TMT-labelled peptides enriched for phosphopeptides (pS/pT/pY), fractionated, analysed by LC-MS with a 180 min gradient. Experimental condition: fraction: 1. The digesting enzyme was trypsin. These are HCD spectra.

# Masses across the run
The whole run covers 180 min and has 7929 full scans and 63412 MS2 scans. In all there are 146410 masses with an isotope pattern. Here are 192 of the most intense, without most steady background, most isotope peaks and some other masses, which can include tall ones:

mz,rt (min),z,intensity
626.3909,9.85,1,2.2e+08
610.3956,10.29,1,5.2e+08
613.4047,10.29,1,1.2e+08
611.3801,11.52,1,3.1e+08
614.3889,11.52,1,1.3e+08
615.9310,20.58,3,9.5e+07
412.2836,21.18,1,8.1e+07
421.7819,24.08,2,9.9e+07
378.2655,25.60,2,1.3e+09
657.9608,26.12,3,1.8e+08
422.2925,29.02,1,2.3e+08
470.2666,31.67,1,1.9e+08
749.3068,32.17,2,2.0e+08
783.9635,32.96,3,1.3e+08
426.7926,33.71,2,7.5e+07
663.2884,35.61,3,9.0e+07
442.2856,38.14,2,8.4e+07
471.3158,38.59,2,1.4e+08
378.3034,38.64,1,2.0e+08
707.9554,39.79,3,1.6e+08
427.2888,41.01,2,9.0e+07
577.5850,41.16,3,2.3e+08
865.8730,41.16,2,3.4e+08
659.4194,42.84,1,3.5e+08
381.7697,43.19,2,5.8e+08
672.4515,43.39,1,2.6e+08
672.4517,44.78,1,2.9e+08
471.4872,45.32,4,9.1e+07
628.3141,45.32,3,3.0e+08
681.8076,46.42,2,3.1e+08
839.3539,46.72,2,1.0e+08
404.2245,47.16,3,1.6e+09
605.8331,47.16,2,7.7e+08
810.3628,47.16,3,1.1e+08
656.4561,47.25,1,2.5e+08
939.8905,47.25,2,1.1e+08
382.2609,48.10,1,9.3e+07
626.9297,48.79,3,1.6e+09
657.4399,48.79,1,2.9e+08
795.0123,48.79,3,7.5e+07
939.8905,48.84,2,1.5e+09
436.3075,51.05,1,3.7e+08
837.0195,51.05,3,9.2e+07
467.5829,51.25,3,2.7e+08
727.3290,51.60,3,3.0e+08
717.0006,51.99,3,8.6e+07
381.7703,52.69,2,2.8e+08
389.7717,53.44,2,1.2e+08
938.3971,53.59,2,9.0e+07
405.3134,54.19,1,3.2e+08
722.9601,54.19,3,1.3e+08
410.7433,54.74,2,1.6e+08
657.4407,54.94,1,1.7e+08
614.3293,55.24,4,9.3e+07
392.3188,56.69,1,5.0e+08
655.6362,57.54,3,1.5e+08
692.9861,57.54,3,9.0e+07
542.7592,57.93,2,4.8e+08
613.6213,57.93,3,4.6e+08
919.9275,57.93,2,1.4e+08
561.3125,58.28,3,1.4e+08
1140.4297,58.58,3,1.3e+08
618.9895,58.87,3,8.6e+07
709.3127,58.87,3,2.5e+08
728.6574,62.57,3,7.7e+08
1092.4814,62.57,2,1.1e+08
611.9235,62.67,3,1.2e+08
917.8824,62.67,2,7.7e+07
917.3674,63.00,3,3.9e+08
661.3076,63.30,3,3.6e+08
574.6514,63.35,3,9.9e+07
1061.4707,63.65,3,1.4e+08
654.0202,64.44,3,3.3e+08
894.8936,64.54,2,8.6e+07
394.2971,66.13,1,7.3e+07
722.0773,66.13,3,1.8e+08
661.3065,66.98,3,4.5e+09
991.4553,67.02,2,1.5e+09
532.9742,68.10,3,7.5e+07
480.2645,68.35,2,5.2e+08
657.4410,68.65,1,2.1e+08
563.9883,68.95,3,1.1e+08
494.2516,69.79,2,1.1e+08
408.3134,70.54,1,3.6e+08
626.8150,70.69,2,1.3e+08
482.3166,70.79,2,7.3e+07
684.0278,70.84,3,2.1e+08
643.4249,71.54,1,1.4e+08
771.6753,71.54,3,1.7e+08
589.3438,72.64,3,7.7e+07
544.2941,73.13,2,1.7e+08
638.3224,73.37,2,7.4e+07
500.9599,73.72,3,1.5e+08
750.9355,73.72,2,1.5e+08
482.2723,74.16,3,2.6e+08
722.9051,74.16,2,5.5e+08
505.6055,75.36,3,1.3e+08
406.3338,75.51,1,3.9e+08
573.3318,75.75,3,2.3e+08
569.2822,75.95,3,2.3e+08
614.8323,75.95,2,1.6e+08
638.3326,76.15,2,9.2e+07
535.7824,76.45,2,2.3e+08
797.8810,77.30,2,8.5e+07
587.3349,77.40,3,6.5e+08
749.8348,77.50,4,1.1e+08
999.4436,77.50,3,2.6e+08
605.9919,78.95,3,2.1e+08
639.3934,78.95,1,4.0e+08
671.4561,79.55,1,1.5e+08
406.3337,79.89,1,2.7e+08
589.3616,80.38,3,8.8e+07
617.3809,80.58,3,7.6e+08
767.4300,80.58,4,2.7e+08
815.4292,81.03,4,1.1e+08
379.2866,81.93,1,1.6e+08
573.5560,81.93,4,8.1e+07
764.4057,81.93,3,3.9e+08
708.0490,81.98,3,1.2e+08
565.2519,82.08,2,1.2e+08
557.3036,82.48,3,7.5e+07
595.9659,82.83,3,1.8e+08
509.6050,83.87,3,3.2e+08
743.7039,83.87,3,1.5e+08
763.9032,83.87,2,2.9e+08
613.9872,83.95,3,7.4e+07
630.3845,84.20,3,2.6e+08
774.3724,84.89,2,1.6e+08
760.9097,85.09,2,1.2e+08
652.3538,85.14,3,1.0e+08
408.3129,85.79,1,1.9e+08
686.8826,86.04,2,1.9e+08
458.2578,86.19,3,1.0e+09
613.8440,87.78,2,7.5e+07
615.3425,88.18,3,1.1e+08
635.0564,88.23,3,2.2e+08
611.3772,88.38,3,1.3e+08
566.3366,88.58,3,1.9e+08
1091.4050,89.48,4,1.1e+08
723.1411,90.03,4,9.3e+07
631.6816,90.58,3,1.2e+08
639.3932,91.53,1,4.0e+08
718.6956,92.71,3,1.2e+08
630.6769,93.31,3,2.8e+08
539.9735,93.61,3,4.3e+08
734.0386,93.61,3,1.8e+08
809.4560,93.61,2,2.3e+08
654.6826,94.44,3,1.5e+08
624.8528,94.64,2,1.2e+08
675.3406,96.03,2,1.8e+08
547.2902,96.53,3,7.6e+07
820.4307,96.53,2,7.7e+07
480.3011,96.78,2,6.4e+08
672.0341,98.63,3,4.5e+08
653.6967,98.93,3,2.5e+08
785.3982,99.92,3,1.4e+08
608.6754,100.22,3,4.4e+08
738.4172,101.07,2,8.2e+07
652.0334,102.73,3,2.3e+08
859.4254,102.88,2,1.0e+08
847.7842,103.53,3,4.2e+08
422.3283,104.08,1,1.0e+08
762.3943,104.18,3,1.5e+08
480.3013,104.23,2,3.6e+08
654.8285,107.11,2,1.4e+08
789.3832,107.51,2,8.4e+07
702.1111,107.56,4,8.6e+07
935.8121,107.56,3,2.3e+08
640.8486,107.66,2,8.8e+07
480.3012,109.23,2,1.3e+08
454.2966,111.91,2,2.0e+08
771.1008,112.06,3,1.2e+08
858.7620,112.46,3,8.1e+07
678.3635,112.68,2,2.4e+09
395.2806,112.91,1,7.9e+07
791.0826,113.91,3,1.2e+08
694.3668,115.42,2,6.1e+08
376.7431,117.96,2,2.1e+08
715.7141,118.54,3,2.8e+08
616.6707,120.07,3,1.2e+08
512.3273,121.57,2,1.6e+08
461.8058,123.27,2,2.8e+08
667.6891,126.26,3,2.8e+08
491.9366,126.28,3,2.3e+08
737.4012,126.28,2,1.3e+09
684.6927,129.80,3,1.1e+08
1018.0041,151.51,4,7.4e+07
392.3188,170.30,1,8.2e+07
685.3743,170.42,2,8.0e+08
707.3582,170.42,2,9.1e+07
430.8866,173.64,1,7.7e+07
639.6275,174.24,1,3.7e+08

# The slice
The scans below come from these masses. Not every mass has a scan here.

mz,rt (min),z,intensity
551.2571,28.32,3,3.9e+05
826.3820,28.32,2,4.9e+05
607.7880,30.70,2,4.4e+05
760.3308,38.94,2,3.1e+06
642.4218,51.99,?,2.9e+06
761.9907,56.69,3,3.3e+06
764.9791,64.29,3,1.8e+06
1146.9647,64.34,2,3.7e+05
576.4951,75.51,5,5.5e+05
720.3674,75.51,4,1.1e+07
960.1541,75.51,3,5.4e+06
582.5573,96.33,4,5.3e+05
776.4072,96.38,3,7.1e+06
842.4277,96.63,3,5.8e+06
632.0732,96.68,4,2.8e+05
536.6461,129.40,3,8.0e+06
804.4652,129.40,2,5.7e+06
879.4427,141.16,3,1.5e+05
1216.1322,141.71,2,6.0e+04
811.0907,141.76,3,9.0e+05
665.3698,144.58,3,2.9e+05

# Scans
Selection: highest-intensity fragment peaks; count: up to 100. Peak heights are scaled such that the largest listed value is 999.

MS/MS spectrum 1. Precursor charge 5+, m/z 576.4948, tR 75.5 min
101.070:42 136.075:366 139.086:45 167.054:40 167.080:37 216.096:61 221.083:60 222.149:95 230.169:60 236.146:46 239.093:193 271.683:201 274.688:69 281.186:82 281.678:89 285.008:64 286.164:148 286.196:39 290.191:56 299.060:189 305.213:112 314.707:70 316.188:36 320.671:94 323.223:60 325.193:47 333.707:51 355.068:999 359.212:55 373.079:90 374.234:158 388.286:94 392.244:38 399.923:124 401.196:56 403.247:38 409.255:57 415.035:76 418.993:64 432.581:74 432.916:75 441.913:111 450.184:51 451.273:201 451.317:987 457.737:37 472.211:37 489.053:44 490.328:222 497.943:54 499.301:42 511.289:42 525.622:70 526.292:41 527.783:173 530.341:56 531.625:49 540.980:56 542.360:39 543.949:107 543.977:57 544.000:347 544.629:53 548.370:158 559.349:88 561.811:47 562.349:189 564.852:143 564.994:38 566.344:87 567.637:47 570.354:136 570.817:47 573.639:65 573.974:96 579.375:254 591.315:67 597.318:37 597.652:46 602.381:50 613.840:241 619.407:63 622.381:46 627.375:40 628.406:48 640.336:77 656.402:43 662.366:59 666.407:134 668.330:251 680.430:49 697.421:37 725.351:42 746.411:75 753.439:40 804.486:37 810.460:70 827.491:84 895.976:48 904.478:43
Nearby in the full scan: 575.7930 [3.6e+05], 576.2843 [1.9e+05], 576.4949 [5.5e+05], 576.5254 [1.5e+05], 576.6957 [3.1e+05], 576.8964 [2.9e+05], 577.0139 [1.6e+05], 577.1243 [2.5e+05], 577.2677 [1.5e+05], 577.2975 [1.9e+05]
Putative IDs: {"[TMTpro]-S[Phospho]PVGK[TMTpro]S[Phospho]PPATGSAYGSSQK[TMTpro]": "secure, 98%"}
Annotation: {"immonium Q": 101.070, "immonium Y": 136.075, "internal GSA": 216.096, "y2-17(2+)": 281.678, "y2(2+)": 290.191, "tag ion": 305.213, "y3-17(2+)": 325.193, "y3(2+)": 333.707, "y1": 451.317, "b1": 472.211, "b5-98(2+)": 530.341, "y2-17": 562.349, "b3-98": 570.354, "b5-17(2+)": 570.817, "y2": 579.375, "b6-98(2+)": 613.840, "b4-98": 627.375, "a3": 640.336, "b7-98(2+)": 662.366, "y3": 666.407, "b3": 668.330, "b4": 725.351, "b9-98(2+)": 746.411, "y4": 753.439, "y5": 810.460, "b13-98(2+)": 904.478}

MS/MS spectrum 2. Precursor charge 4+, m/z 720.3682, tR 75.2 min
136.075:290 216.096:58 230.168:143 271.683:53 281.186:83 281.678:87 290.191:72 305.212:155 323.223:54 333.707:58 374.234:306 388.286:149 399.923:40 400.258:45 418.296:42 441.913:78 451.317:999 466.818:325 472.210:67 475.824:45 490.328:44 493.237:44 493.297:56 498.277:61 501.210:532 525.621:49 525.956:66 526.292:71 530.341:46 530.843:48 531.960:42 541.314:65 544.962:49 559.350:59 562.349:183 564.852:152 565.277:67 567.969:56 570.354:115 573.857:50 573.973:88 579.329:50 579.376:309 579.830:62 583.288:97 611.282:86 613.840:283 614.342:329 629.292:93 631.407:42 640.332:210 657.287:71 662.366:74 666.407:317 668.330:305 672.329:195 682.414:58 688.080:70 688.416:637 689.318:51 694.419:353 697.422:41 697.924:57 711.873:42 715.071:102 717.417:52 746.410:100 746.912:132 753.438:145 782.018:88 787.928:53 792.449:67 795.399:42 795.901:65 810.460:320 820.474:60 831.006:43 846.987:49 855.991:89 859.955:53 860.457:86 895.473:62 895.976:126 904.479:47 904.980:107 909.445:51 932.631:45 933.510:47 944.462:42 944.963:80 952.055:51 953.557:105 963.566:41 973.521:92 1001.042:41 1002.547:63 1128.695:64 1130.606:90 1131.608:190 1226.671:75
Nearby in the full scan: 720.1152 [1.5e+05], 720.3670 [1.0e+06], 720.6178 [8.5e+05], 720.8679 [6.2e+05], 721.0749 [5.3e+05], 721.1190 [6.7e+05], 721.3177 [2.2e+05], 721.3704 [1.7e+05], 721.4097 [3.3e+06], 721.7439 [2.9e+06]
Same neutral mass as scan 1, at another charge and at about the same time. Recurring here: that scan's b3, y1, y2, y2(2+), y3, y3(2+), y4 and y5.
Putative IDs: {"[TMTpro]-S[Phospho]PVGK[TMTpro]S[Phospho]PPATGSAYGSSQK[TMTpro]": "secure, 99%"}
Annotation: {"immonium Y": 136.075, "internal SQ": 216.096, "y2-17(2+)": 281.678, "y2(2+)": 290.191, "tag ion": 305.212, "y3(2+)": 333.707, "y1": 451.317, "b1": 472.210, "internal GK[TMTpro]": 490.328, "b5-98(2+)": 530.341, "b5-98(2+) 13C": 530.843, "y2-17": 562.349, "b3-98": 570.354, "b5(2+)": 579.329, "y2": 579.376, "b5(2+) 13C": 579.830, "b6-98(2+)": 613.840, "b6-98(2+) 13C": 614.342, "a3": 640.332, "b7-98(2+)": 662.366, "y3": 666.407, "b3": 668.330, "b9-98(2+)": 746.410, "b9-98(2+) 13C": 746.912, "y4": 753.438, "y5-18": 792.449, "b9(2+)": 795.399, "b9(2+) 13C": 795.901, "y5": 810.460, "b13-98(2+)": 904.479, "b13-18(2+)": 944.462, "b13-18(2+) 13C": 944.963, "y6": 973.521, "b6-98": 1226.671}

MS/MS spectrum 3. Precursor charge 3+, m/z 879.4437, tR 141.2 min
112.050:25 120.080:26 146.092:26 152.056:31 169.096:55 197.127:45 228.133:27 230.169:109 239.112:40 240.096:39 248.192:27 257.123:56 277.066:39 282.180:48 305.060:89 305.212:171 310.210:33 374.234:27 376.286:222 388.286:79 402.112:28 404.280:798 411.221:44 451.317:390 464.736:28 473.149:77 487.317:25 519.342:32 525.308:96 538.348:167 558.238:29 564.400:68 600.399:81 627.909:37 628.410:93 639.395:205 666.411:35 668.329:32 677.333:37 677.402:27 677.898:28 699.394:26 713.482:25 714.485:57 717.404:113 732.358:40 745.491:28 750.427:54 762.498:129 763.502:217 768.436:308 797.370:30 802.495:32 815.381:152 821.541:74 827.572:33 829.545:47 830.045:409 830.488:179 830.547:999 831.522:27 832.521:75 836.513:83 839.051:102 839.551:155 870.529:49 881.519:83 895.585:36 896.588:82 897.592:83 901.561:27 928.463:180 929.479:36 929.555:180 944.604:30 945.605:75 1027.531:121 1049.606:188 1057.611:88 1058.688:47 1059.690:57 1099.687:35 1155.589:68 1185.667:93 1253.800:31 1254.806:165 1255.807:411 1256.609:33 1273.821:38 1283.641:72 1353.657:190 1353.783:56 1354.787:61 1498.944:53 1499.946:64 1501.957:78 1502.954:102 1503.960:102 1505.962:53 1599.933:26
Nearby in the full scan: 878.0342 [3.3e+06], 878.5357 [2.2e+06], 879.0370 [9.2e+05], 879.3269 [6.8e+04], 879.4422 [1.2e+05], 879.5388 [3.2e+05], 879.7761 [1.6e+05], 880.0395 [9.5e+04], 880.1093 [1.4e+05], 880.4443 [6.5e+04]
Putative IDs: no confident match

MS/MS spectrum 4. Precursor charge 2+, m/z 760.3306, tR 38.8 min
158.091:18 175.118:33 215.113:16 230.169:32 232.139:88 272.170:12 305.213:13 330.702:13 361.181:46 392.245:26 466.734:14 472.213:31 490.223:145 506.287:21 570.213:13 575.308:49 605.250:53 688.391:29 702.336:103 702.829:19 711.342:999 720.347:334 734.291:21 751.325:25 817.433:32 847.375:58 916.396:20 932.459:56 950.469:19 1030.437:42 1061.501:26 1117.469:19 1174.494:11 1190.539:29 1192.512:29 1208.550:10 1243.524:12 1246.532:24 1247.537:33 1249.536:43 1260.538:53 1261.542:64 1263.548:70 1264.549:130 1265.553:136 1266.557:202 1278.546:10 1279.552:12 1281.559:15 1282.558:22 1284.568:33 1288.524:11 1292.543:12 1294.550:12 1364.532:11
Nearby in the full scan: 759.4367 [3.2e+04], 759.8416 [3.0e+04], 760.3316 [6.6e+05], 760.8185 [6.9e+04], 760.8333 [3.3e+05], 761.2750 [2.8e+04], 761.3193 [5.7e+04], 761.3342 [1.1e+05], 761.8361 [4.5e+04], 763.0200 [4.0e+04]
Putative IDs: unknown

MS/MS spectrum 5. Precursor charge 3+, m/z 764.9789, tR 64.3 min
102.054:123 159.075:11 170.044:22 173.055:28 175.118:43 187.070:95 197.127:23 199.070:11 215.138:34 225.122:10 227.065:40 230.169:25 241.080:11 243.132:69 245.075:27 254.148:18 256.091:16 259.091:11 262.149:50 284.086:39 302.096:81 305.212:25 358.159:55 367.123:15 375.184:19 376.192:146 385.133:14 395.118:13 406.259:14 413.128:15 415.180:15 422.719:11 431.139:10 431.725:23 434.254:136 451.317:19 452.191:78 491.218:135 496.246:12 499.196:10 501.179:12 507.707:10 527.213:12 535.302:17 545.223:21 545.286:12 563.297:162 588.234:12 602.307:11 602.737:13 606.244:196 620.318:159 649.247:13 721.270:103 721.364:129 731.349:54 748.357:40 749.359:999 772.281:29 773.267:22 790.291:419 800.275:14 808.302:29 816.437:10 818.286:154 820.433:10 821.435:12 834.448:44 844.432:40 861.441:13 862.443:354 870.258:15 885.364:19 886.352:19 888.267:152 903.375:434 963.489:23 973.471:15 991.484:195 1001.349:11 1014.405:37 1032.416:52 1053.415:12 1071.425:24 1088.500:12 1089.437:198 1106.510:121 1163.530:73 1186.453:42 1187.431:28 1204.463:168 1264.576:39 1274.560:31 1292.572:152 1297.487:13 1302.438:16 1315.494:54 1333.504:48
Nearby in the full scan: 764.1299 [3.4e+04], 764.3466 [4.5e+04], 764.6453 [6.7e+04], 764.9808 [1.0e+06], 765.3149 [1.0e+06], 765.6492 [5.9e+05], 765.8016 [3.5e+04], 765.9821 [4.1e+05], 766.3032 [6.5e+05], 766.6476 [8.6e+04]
Putative IDs: {"[TMTpro]-EEGELEDGEIS[Phospho]DDDNSR": "secure, 99%"}
Annotation: {"immonium E": 102.054, "internal EG-28": 159.075, "internal DG": 173.055, "y1": 175.118, "internal EG": 187.070, "internal EL-28": 215.138, "internal EL-18": 225.122, "internal ED-18": 227.065, "internal EL": 243.132, "internal ED": 245.075, "y2": 262.149, "internal EDG-18": 284.086, "internal EDG": 302.096, "tag ion": 305.212, "internal LED": 358.159, "y3": 376.192, "a1": 406.259, "internal LEDG": 415.180, "internal EDGE": 431.139, "b1": 434.254, "y8-98(2+)": 452.191, "y4": 491.218, "y8(2+)": 501.179, "a2": 535.302, "y10-98(2+)": 545.223, "b2-18": 545.286, "b2": 563.297, "y5-18": 588.234, "b3-18": 602.307, "y11-98(2+)": 602.737, "y5": 606.244, "b3": 620.318, "y6": 721.270, "a4": 721.364, "b4-18": 731.349, "b4": 749.359, "y7-98": 790.291, "a5": 834.448, "b5-18": 844.432, "b5": 862.443, "y7-18": 870.258, "y7": 888.267, "y8-98": 903.375, "a6": 963.489, "b6-18": 973.471, "b6": 991.484, "y8": 1001.349, "y9-98": 1032.416, "b7-18": 1088.500, "y10-98": 1089.437, "b7": 1106.510, "b8": 1163.530, "y11-98": 1204.463, "a9": 1264.576, "b9-18": 1274.560, "b9": 1292.572, "y11": 1302.438, "y12-98": 1333.504}

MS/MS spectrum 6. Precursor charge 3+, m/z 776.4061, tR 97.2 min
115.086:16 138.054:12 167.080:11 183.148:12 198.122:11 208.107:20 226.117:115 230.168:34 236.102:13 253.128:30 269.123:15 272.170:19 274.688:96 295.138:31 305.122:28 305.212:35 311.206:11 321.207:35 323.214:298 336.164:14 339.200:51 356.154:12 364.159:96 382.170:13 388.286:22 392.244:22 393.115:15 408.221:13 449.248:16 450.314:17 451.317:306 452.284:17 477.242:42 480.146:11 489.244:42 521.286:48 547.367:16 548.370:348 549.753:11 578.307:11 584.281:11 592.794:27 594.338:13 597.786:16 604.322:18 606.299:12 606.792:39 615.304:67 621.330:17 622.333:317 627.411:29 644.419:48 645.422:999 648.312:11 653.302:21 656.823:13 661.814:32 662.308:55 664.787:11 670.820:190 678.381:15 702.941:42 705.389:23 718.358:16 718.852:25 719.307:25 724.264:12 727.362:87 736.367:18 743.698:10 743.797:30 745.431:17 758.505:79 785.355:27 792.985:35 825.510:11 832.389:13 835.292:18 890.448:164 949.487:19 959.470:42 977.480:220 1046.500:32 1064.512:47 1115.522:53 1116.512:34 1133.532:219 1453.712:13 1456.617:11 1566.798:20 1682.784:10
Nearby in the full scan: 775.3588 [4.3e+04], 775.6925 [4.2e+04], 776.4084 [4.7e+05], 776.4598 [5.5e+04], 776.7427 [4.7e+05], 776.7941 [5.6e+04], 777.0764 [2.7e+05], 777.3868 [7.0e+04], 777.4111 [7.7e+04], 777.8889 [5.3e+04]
Putative IDs: {"[TMTpro]-SETPGNSSS[Phospho]PQLLPPK[TMTpro]": "secure, 98%"}
Annotation: {"internal PQ-28": 198.122, "internal PQ": 226.117, "internal PGN": 269.123, "y2(2+)": 274.688, "tag ion": 305.212, "y3(2+)": 323.214, "internal PQL": 339.200, "internal PGNS": 356.154, "b1": 392.244, "internal S[Phospho]PQ": 393.115, "y1": 451.317, "internal PQLL": 452.284, "internal SS[Phospho]PQ": 480.146, "b2": 521.286, "y2": 548.370, "a3": 594.338, "b3-18": 604.322, "b3": 622.333, "y3-18": 627.411, "y3": 645.422, "y4": 758.505, "b6": 890.448, "a7": 949.487, "b7-18": 959.470, "b7": 977.480, "b8-18": 1046.500, "b8": 1064.512, "b9-98": 1133.532, "b11": 1456.617, "b13": 1682.784}

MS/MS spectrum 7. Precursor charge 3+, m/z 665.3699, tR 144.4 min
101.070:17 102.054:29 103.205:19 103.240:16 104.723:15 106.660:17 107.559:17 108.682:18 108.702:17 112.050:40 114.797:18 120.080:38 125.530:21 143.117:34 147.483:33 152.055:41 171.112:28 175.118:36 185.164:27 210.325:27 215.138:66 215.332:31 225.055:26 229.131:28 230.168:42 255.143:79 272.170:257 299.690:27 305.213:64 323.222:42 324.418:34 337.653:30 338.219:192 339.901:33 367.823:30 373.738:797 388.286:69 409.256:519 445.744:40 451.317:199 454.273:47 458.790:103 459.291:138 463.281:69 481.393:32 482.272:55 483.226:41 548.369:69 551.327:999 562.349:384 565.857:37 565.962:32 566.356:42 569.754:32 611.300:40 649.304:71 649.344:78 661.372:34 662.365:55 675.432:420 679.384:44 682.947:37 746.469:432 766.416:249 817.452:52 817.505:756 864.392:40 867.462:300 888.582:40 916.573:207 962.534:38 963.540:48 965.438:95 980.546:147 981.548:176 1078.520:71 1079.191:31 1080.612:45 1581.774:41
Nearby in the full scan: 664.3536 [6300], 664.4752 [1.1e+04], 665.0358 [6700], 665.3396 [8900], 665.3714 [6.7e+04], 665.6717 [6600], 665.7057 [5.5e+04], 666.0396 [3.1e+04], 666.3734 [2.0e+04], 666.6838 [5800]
Putative IDs: {"[TMTpro]-TGVLAAVLTSQPS[Phospho]IPR": "probable, 95%"}
Annotation: {"immonium Q": 101.070, "internal AV-28": 143.117, "internal AV": 171.112, "y1": 175.118, "internal LT": 215.138, "y2-17": 255.143, "y2": 272.170, "tag ion": 305.213, "y4-98": 454.273, "b2": 463.281, "y8(2+)": 483.226, "y5-98": 551.327, "b3": 562.349, "y5": 649.304, "b4": 675.432, "y6-98": 679.384, "b5": 746.469, "y14(2+)": 766.416, "b6": 817.505, "y7": 864.392, "y8-98": 867.462, "a7": 888.582, "b7": 916.573, "y8": 965.438, "y9-98": 980.546, "y9-98 13C": 981.548, "y9": 1078.520}

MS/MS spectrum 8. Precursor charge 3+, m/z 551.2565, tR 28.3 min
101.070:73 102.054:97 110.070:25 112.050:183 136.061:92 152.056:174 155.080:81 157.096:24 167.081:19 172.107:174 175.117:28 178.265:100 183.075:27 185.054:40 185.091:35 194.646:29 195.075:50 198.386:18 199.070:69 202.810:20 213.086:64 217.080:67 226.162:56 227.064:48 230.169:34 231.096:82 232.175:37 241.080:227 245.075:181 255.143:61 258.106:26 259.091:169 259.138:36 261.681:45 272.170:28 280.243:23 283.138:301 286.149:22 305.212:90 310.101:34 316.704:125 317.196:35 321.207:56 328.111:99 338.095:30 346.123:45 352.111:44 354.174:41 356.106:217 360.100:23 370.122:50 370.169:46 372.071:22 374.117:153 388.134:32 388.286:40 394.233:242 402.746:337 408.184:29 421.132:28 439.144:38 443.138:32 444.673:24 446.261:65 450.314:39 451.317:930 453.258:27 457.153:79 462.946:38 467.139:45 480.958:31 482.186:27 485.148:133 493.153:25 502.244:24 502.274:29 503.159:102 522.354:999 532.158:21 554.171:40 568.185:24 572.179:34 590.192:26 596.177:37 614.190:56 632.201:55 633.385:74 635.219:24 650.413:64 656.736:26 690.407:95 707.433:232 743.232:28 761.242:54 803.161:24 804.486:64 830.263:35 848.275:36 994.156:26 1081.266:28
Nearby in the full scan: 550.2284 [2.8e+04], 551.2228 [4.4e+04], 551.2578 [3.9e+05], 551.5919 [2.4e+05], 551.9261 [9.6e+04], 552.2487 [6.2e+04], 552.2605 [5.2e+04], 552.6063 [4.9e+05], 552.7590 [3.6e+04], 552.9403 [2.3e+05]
Putative IDs: {"EEDEEESPGQAK[TMTpro]": "secure, 99%"}
Annotation: {"immonium Q": 101.070, "a1": 102.054, "internal PG": 155.080, "internal SP-28": 157.096, "internal SP-18": 167.081, "internal SP": 185.091, "internal ES-18": 199.070, "internal ES": 217.080, "y1(2+)": 226.162, "internal ED-18": 227.064, "a2": 231.096, "b2-18": 241.080, "internal ED": 245.075, "b2": 259.091, "y2(2+)": 261.681, "internal PGQ": 283.138, "tag ion": 305.212, "y3-17(2+)": 317.196, "a3": 346.123, "internal PGQA": 354.174, "b3-18": 356.106, "internal EEE-18": 370.122, "internal SPGQ": 370.169, "b3": 374.117, "internal EEE": 388.134, "y5-17(2+)": 394.233, "y5(2+)": 402.746, "y6(2+)": 446.261, "y1": 451.317, "b4-18": 485.148, "y7-17(2+)": 502.274, "b4": 503.159, "y2": 522.354, "b5-18": 614.190, "b5": 632.201, "y3-17": 633.385, "y3": 650.413, "y4-17": 690.407, "y4": 707.433, "b6-18": 743.232, "b6": 761.242, "y5": 804.486, "b7-18": 830.263, "b7": 848.275}

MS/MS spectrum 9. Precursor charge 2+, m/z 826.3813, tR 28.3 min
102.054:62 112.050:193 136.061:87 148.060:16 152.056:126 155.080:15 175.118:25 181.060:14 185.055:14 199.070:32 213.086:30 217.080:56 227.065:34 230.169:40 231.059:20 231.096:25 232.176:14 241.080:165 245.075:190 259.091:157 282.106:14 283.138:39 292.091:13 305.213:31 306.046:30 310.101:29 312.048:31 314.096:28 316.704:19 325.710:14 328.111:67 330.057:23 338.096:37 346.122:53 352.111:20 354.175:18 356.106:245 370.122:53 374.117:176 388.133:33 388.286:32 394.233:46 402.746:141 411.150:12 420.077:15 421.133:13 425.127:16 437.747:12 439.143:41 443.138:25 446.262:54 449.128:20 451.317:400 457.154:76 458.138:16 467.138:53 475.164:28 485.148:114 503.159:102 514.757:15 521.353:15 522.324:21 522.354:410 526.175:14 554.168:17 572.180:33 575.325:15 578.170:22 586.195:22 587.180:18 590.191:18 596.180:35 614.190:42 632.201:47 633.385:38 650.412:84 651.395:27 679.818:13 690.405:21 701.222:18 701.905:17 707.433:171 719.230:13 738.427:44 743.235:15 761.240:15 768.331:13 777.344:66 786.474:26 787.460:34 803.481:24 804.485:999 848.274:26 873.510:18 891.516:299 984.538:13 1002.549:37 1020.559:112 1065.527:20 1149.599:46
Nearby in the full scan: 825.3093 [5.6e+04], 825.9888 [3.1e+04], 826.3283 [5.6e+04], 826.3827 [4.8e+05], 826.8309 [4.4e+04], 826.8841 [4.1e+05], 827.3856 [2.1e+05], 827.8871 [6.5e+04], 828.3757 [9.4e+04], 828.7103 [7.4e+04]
Same neutral mass as scan 8, at another charge and at about the same time. Shared peaks include that scan's b6, b7, y1, y2, y3, y4, y5 and y6(2+).
Putative IDs: {"EEDEEESPGQAK[TMTpro]": "secure, 99%"}
Annotation: {"a1": 102.054, "internal PG": 155.080, "internal ES-18": 199.070, "internal ES": 217.080, "internal ED-18": 227.065, "a2": 231.096, "b2-18": 241.080, "internal ED": 245.075, "b2": 259.091, "internal PGQ": 283.138, "tag ion": 305.213, "a3": 346.122, "internal PGQA": 354.175, "b3-18": 356.106, "internal EEE-18": 370.122, "b3": 374.117, "internal EEE": 388.133, "y6-17(2+)": 437.747, "y6(2+)": 446.262, "y1": 451.317, "a4": 475.164, "b4-18": 485.148, "b4": 503.159, "y2": 522.354, "b5-18": 614.190, "b5": 632.201, "y3-17": 633.385, "y3": 650.412, "y4-17": 690.405, "y4": 707.433, "b6-18": 743.235, "b6": 761.240, "y5-17": 787.460, "y5": 804.485, "b7": 848.274, "y6-18": 873.510, "y6": 891.516, "y7-18": 1002.549, "y7": 1020.559, "y8": 1149.599}

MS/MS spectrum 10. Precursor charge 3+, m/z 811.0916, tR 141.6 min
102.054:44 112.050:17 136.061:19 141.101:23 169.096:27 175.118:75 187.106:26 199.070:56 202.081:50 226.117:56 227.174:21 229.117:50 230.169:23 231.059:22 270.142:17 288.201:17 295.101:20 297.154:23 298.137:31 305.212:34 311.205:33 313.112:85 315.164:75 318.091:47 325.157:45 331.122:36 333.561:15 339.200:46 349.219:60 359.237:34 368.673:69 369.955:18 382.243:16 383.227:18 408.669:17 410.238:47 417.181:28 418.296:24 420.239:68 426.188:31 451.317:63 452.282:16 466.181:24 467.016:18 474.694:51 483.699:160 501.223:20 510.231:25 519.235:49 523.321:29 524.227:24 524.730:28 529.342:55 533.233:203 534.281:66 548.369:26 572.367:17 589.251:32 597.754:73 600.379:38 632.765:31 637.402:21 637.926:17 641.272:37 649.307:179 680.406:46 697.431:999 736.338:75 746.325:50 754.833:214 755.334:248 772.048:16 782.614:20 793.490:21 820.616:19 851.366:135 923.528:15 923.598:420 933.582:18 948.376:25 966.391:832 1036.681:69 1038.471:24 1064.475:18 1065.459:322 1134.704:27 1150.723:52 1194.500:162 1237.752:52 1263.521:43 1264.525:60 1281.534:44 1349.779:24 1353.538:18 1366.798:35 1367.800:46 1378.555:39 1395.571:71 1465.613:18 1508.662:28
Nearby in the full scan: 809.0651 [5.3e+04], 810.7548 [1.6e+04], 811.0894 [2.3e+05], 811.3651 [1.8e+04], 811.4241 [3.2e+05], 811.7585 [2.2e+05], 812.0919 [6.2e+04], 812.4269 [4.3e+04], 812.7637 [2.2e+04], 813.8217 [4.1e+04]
Putative IDs: {"[TMTpro]-DNDSDDVESNLLLPAGIALR": "secure, 99%"}
Annotation: {"immonium E": 102.054, "internal PA-28": 141.101, "internal PA": 169.096, "y1": 175.118, "internal SN": 202.081, "internal PAG": 226.117, "internal LL": 227.174, "internal VE": 229.117, "internal DD": 231.059, "y2": 288.201, "internal SNL-18": 297.154, "tag ion": 305.212, "internal ESN-18": 313.112, "internal SNL": 315.164, "internal DSD": 318.091, "internal ESN": 331.122, "internal LPAG": 339.200, "y7(2+)": 349.219, "y3": 359.237, "internal PAGIA": 410.238, "b1": 420.239, "internal PAGIAL": 523.321, "y5": 529.342, "b2": 534.281, "y6": 600.379, "b3": 649.307, "y7-17": 680.406, "y7": 697.431, "b4": 736.338, "y8-17": 793.490, "b5": 851.366, "y9": 923.598, "b6-18": 948.376, "b6": 966.391, "y10": 1036.681, "b7": 1065.459, "y11": 1150.723, "b8": 1194.500, "y12": 1237.752, "b9-18": 1263.521, "b9-18 13C": 1264.525, "b9": 1281.534, "y13-17": 1349.779, "y13": 1366.798, "y13 13C": 1367.800, "b10-17": 1378.555, "b10": 1395.571, "b11": 1508.662}

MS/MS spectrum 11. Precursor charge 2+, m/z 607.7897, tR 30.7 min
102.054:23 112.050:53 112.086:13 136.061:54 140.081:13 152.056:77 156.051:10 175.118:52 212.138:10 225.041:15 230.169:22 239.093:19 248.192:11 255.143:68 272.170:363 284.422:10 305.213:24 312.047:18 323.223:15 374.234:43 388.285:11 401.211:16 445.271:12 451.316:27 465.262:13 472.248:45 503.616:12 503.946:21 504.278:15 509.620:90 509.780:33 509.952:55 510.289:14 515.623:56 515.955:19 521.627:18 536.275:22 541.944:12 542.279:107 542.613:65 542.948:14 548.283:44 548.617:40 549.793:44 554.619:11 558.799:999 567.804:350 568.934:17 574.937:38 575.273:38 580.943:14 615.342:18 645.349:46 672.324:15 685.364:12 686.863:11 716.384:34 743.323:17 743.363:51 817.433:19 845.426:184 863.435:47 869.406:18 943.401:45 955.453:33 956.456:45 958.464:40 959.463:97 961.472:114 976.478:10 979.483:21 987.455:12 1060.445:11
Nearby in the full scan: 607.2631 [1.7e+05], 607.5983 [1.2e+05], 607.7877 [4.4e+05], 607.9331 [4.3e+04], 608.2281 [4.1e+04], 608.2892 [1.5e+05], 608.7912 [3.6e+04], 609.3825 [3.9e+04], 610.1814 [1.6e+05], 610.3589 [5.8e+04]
Putative IDs: {"[TMTpro]-S[Phospho]AAEAEPR": "secure, 99%"}
Annotation: {"immonium E": 102.054, "immonium R-17": 112.086, "y1": 175.118, "y2-17": 255.143, "y2": 272.170, "tag ion": 305.213, "y3": 401.211, "b2-98": 445.271, "y4": 472.248, "prec-98(2+)": 558.799, "b4-98": 645.349, "y6": 672.324, "b5-98": 716.384, "b4": 743.323, "y7": 743.363, "b6-98": 845.426, "b6": 943.401}

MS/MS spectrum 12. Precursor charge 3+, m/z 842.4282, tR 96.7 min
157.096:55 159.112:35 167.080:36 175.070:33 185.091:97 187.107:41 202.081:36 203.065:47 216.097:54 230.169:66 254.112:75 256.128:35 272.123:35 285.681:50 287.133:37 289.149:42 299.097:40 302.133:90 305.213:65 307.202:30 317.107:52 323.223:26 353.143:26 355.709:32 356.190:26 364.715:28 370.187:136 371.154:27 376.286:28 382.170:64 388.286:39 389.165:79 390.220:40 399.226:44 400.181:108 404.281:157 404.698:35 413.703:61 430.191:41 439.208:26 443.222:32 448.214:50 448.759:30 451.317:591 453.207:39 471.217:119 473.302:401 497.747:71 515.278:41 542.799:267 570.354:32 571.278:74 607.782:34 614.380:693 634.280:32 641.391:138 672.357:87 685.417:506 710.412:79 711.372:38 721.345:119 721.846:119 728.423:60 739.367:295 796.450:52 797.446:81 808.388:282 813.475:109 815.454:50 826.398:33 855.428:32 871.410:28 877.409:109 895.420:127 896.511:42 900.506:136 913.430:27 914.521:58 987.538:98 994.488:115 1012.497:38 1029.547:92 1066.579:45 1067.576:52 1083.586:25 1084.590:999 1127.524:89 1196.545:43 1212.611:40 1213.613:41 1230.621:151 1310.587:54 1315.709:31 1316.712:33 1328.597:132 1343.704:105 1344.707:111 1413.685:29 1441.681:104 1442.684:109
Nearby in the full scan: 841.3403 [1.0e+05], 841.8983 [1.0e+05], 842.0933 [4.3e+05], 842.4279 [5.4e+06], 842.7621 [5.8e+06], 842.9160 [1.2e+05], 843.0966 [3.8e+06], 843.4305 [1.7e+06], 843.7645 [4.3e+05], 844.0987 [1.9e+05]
Putative IDs: {"[TMTpro]-VS[Phospho]PASSVDSNIPSSQAYK[TMTpro]": "secure, 99%"}
Annotation: {"internal PS-28": 157.096, "internal SV-28": 159.112, "internal PS-18": 167.080, "internal SS": 175.070, "internal PS": 185.091, "internal SV": 187.107, "internal SN": 202.081, "internal DS": 203.065, "internal SQ": 216.097, "internal PSS-18": 254.112, "internal PAS": 256.128, "internal PSS": 272.123, "internal SQA": 287.133, "internal DSN-18": 299.097, "internal SVD": 302.133, "tag ion": 305.213, "internal DSN": 317.107, "a1": 376.286, "internal SSVD": 389.165, "internal PSSQ": 400.181, "b1": 404.281, "internal DSNI": 430.191, "y1": 451.317, "internal PSSQA": 471.217, "b2-98": 473.302, "y7(2+)": 542.799, "b3-98": 570.354, "b2": 571.278, "y2": 614.380, "internal PSSQAY": 634.280, "b4-98": 641.391, "y3": 685.417, "a4": 711.372, "b5-98": 728.423, "b4": 739.367, "y4-17": 796.450, "b5-18": 808.388, "y4": 813.475, "b6-98": 815.454, "b5": 826.398, "b6-18": 895.420, "y5": 900.506, "b6": 913.430, "b7-98": 914.521, "y6": 987.538, "b7-18": 994.488, "b7": 1012.497, "b8-98": 1029.547, "y7-18": 1066.579, "y7-18 13C": 1067.576, "y7": 1084.590, "b8": 1127.524, "b9-18": 1196.545, "b10-98": 1230.621, "b10-18": 1310.587, "b10": 1328.597, "b11-98": 1343.704, "b11-98 13C": 1344.707, "a11": 1413.685, "b11": 1441.681, "b11 13C": 1442.684}

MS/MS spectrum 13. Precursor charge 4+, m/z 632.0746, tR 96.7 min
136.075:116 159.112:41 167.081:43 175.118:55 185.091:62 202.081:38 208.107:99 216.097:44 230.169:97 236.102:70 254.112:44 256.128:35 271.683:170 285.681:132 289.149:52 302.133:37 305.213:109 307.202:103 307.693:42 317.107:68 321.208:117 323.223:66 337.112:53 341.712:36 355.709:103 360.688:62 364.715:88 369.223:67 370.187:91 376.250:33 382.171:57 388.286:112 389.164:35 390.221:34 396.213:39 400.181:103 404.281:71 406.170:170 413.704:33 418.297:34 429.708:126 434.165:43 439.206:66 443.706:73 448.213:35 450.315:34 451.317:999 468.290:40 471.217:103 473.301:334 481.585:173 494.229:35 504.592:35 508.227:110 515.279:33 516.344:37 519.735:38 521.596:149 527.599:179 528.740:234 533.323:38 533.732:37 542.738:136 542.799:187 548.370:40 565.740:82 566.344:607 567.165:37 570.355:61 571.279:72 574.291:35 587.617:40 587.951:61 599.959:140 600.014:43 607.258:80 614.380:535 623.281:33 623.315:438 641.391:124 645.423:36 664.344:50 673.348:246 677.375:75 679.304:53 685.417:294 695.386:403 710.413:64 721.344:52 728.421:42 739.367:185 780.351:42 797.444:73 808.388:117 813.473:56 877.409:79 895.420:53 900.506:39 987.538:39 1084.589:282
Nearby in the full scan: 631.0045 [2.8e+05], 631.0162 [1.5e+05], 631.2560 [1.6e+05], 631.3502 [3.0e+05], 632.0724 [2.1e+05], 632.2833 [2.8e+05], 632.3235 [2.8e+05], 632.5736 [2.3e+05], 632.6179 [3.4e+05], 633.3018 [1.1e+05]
Same neutral mass as scan 12, in a different charge state and at about the same time. Recurring here: that scan's y1, y2, y3, y4, y5, y6, y7 and y7(2+).
Putative IDs: {"[TMTpro]-VS[Phospho]PASSVDSNIPSSQAYK[TMTpro]": "secure, 99%"}
Annotation: {"immonium Y": 136.075, "internal PAS": 256.128, "internal SVD": 302.133, "tag ion": 305.213, "y2(2+)": 307.693, "internal DSN": 317.107, "internal SSVD": 389.164, "internal PSSQ": 400.181, "b1": 404.281, "y1": 451.317, "internal PSSQA": 471.217, "b2-98": 473.301, "y7(2+)": 542.799, "b3-98": 570.355, "b2": 571.279, "y2": 614.380, "b4-98": 641.391, "y3": 685.417, "b5-98": 728.421, "b4": 739.367, "b5-18": 808.388, "y4": 813.473, "b6-18": 895.420, "y5": 900.506, "y6": 987.538, "y7": 1084.589}

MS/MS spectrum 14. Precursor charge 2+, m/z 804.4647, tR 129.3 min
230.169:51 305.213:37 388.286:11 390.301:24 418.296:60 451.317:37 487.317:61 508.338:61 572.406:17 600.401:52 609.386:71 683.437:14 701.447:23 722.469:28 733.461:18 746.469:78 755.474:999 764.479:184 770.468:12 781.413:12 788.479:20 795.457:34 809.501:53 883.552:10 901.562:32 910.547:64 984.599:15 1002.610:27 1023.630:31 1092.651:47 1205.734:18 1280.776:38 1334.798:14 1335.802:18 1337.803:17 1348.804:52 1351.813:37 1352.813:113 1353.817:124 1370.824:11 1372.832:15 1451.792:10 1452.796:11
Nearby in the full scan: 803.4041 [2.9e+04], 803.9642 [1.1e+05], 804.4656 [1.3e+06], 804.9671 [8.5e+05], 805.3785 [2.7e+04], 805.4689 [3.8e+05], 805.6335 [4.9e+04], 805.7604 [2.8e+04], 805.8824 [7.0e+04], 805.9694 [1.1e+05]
Putative IDs: {"[TMTpro]-LS[Phospho]ITSLTGK[TMTpro]": "secure, 99%"}
Annotation: {"tag ion": 305.213, "a1": 390.301, "b1": 418.296, "y1": 451.317, "b2-98": 487.317, "y2": 508.338, "b3-98": 600.401, "y3": 609.386, "b4-98": 701.447, "y4": 722.469, "prec-98(2+)": 755.474, "b4-18": 781.413, "b5-98": 788.479, "prec-18(2+)": 795.457, "y5": 809.501, "b6-98": 901.562, "y6": 910.547, "b7-98": 1002.610, "y7": 1023.630, "y8-98": 1092.651}

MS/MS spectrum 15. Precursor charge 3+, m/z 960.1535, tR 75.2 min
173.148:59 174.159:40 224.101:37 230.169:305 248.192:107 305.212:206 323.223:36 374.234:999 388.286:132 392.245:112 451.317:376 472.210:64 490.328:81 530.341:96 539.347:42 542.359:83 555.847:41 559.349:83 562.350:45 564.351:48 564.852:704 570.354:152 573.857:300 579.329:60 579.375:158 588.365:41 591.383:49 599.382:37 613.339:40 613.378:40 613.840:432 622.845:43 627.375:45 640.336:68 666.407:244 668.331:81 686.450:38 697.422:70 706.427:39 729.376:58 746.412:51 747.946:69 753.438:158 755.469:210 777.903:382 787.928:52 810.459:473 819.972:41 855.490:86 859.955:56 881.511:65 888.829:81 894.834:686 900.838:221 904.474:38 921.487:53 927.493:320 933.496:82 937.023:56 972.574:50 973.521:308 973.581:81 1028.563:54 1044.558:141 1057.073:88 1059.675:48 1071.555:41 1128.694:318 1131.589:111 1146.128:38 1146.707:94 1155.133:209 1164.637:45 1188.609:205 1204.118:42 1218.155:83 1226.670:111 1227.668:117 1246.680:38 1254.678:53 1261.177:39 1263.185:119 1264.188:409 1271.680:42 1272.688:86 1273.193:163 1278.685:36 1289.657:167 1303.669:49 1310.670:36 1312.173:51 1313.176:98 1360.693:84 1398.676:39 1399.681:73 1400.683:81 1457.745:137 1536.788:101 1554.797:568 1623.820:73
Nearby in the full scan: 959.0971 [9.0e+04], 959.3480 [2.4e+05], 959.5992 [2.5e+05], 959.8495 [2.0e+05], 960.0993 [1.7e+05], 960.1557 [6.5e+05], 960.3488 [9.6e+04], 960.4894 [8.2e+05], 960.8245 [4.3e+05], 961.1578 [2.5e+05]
Same neutral mass as scan 1, in a different charge state and at about the same time. Shared peaks include scan 1's b1, b3, y1, y2, y3, y4 and y5.
Putative IDs: {"[TMTpro]-S[Phospho]PVGK[TMTpro]S[Phospho]PPATGSAYGSSQK[TMTpro]": "secure, 99%"}
Annotation: {"tag ion": 305.212, "y1": 451.317, "b1": 472.210, "internal GK[TMTpro]": 490.328, "b5-98(2+)": 530.341, "y2-17": 562.350, "b3-98": 570.354, "b5(2+)": 579.329, "y2": 579.375, "b6-98(2+)": 613.840, "b4-98": 627.375, "a3": 640.336, "y3": 666.407, "b3": 668.331, "internal PVGK[TMTpro]": 686.450, "y12(2+)": 729.376, "b9-98(2+)": 746.412, "y4": 753.438, "y13(2+)": 777.903, "y5": 810.459, "b13-98(2+)": 904.474, "prec-98(3+)": 927.493, "y6": 973.521, "y15-98(2+)": 1028.563, "y7": 1044.558, "y16-98(2+)": 1057.073, "b5-98": 1059.675, "y8": 1131.589, "y18-98(2+)": 1155.133, "y9": 1188.609, "y18(2+)": 1204.118, "b6-98": 1226.670, "b6-98 13C": 1227.668, "y10": 1289.657, "y11": 1360.693, "y12": 1457.745, "y13-18": 1536.788, "y13": 1554.797, "y14-98": 1623.820}

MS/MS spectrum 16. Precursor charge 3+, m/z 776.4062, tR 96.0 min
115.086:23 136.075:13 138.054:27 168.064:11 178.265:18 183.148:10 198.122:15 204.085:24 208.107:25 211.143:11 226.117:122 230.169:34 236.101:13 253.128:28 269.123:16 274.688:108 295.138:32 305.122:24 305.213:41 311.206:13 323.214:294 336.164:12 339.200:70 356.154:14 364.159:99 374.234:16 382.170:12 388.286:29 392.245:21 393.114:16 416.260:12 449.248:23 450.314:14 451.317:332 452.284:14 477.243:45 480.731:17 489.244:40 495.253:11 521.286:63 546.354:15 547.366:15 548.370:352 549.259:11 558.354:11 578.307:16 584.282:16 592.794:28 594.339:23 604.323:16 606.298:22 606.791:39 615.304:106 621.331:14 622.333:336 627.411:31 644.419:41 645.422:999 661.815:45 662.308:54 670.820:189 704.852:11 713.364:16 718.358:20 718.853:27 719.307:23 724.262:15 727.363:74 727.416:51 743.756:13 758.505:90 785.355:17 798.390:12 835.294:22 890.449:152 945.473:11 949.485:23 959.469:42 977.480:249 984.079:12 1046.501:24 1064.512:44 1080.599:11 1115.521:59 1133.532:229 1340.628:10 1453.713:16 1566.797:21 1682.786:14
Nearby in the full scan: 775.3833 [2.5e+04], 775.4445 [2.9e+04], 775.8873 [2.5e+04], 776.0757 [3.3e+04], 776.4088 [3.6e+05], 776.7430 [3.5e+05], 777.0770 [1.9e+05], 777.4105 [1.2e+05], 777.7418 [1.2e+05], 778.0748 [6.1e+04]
The same precursor as scan 6. The peaks in common include scan 6's b8, b13, y1, y2, y2(2+), y3, y3(2+) and y4.
Putative IDs: {"[TMTpro]-SETPGNSSS[Phospho]PQLLPPK[TMTpro]": "probable, 95%"}
Annotation: {"internal LP-28": 183.148, "internal PQ-28": 198.122, "internal LP": 211.143, "internal PQ": 226.117, "internal PGN": 269.123, "y2(2+)": 274.688, "tag ion": 305.213, "y3(2+)": 323.214, "internal PQL": 339.200, "internal PGNS": 356.154, "b1": 392.245, "internal S[Phospho]PQ": 393.114, "y1": 451.317, "internal PQLL": 452.284, "b2": 521.286, "y2": 548.370, "a3": 594.339, "b3-18": 604.323, "b3": 622.333, "y3-18": 627.411, "y3": 645.422, "y11-98(2+)": 727.416, "y4": 758.505, "b6": 890.449, "a7": 949.485, "b7-18": 959.469, "b7": 977.480, "b8-18": 1046.501, "b8": 1064.512, "b9-98": 1133.532, "b13": 1682.786}

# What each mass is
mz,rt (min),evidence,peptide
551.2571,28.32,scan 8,EEDEEESPGQAK[TMTpro]
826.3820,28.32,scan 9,EEDEEESPGQAK[TMTpro]
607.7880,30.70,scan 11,[TMTpro]-S[Phospho]AAEAEPR
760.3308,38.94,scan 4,not assigned
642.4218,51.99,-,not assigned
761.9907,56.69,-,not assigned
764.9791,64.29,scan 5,[TMTpro]-EEGELEDGEIS[Phospho]DDDNSR
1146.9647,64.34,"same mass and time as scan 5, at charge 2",[TMTpro]-EEGELEDGEIS[Phospho]DDDNSR
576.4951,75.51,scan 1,[TMTpro]-S[Phospho]PVGK[TMTpro]S[Phospho]PPATGSAYGSSQK[TMTpro]
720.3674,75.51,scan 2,[TMTpro]-S[Phospho]PVGK[TMTpro]S[Phospho]PPATGSAYGSSQK[TMTpro]
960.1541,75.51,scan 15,[TMTpro]-S[Phospho]PVGK[TMTpro]S[Phospho]PPATGSAYGSSQK[TMTpro]
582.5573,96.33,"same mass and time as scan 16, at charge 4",[TMTpro]-SETPGNSSS[Phospho]PQLLPPK[TMTpro]
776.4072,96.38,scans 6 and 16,[TMTpro]-SETPGNSSS[Phospho]PQLLPPK[TMTpro]
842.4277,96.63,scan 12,[TMTpro]-VS[Phospho]PASSVDSNIPSSQAYK[TMTpro]
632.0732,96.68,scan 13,[TMTpro]-VS[Phospho]PASSVDSNIPSSQAYK[TMTpro]
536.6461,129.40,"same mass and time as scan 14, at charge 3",[TMTpro]-LS[Phospho]ITSLTGK[TMTpro]
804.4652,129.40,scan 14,[TMTpro]-LS[Phospho]ITSLTGK[TMTpro]
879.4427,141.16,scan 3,not assigned
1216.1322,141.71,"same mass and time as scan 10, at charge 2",[TMTpro]-DNDSDDVESNLLLPAGIALR
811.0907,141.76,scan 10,[TMTpro]-DNDSDDVESNLLLPAGIALR
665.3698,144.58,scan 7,[TMTpro]-TGVLAAVLTSQPS[Phospho]IPR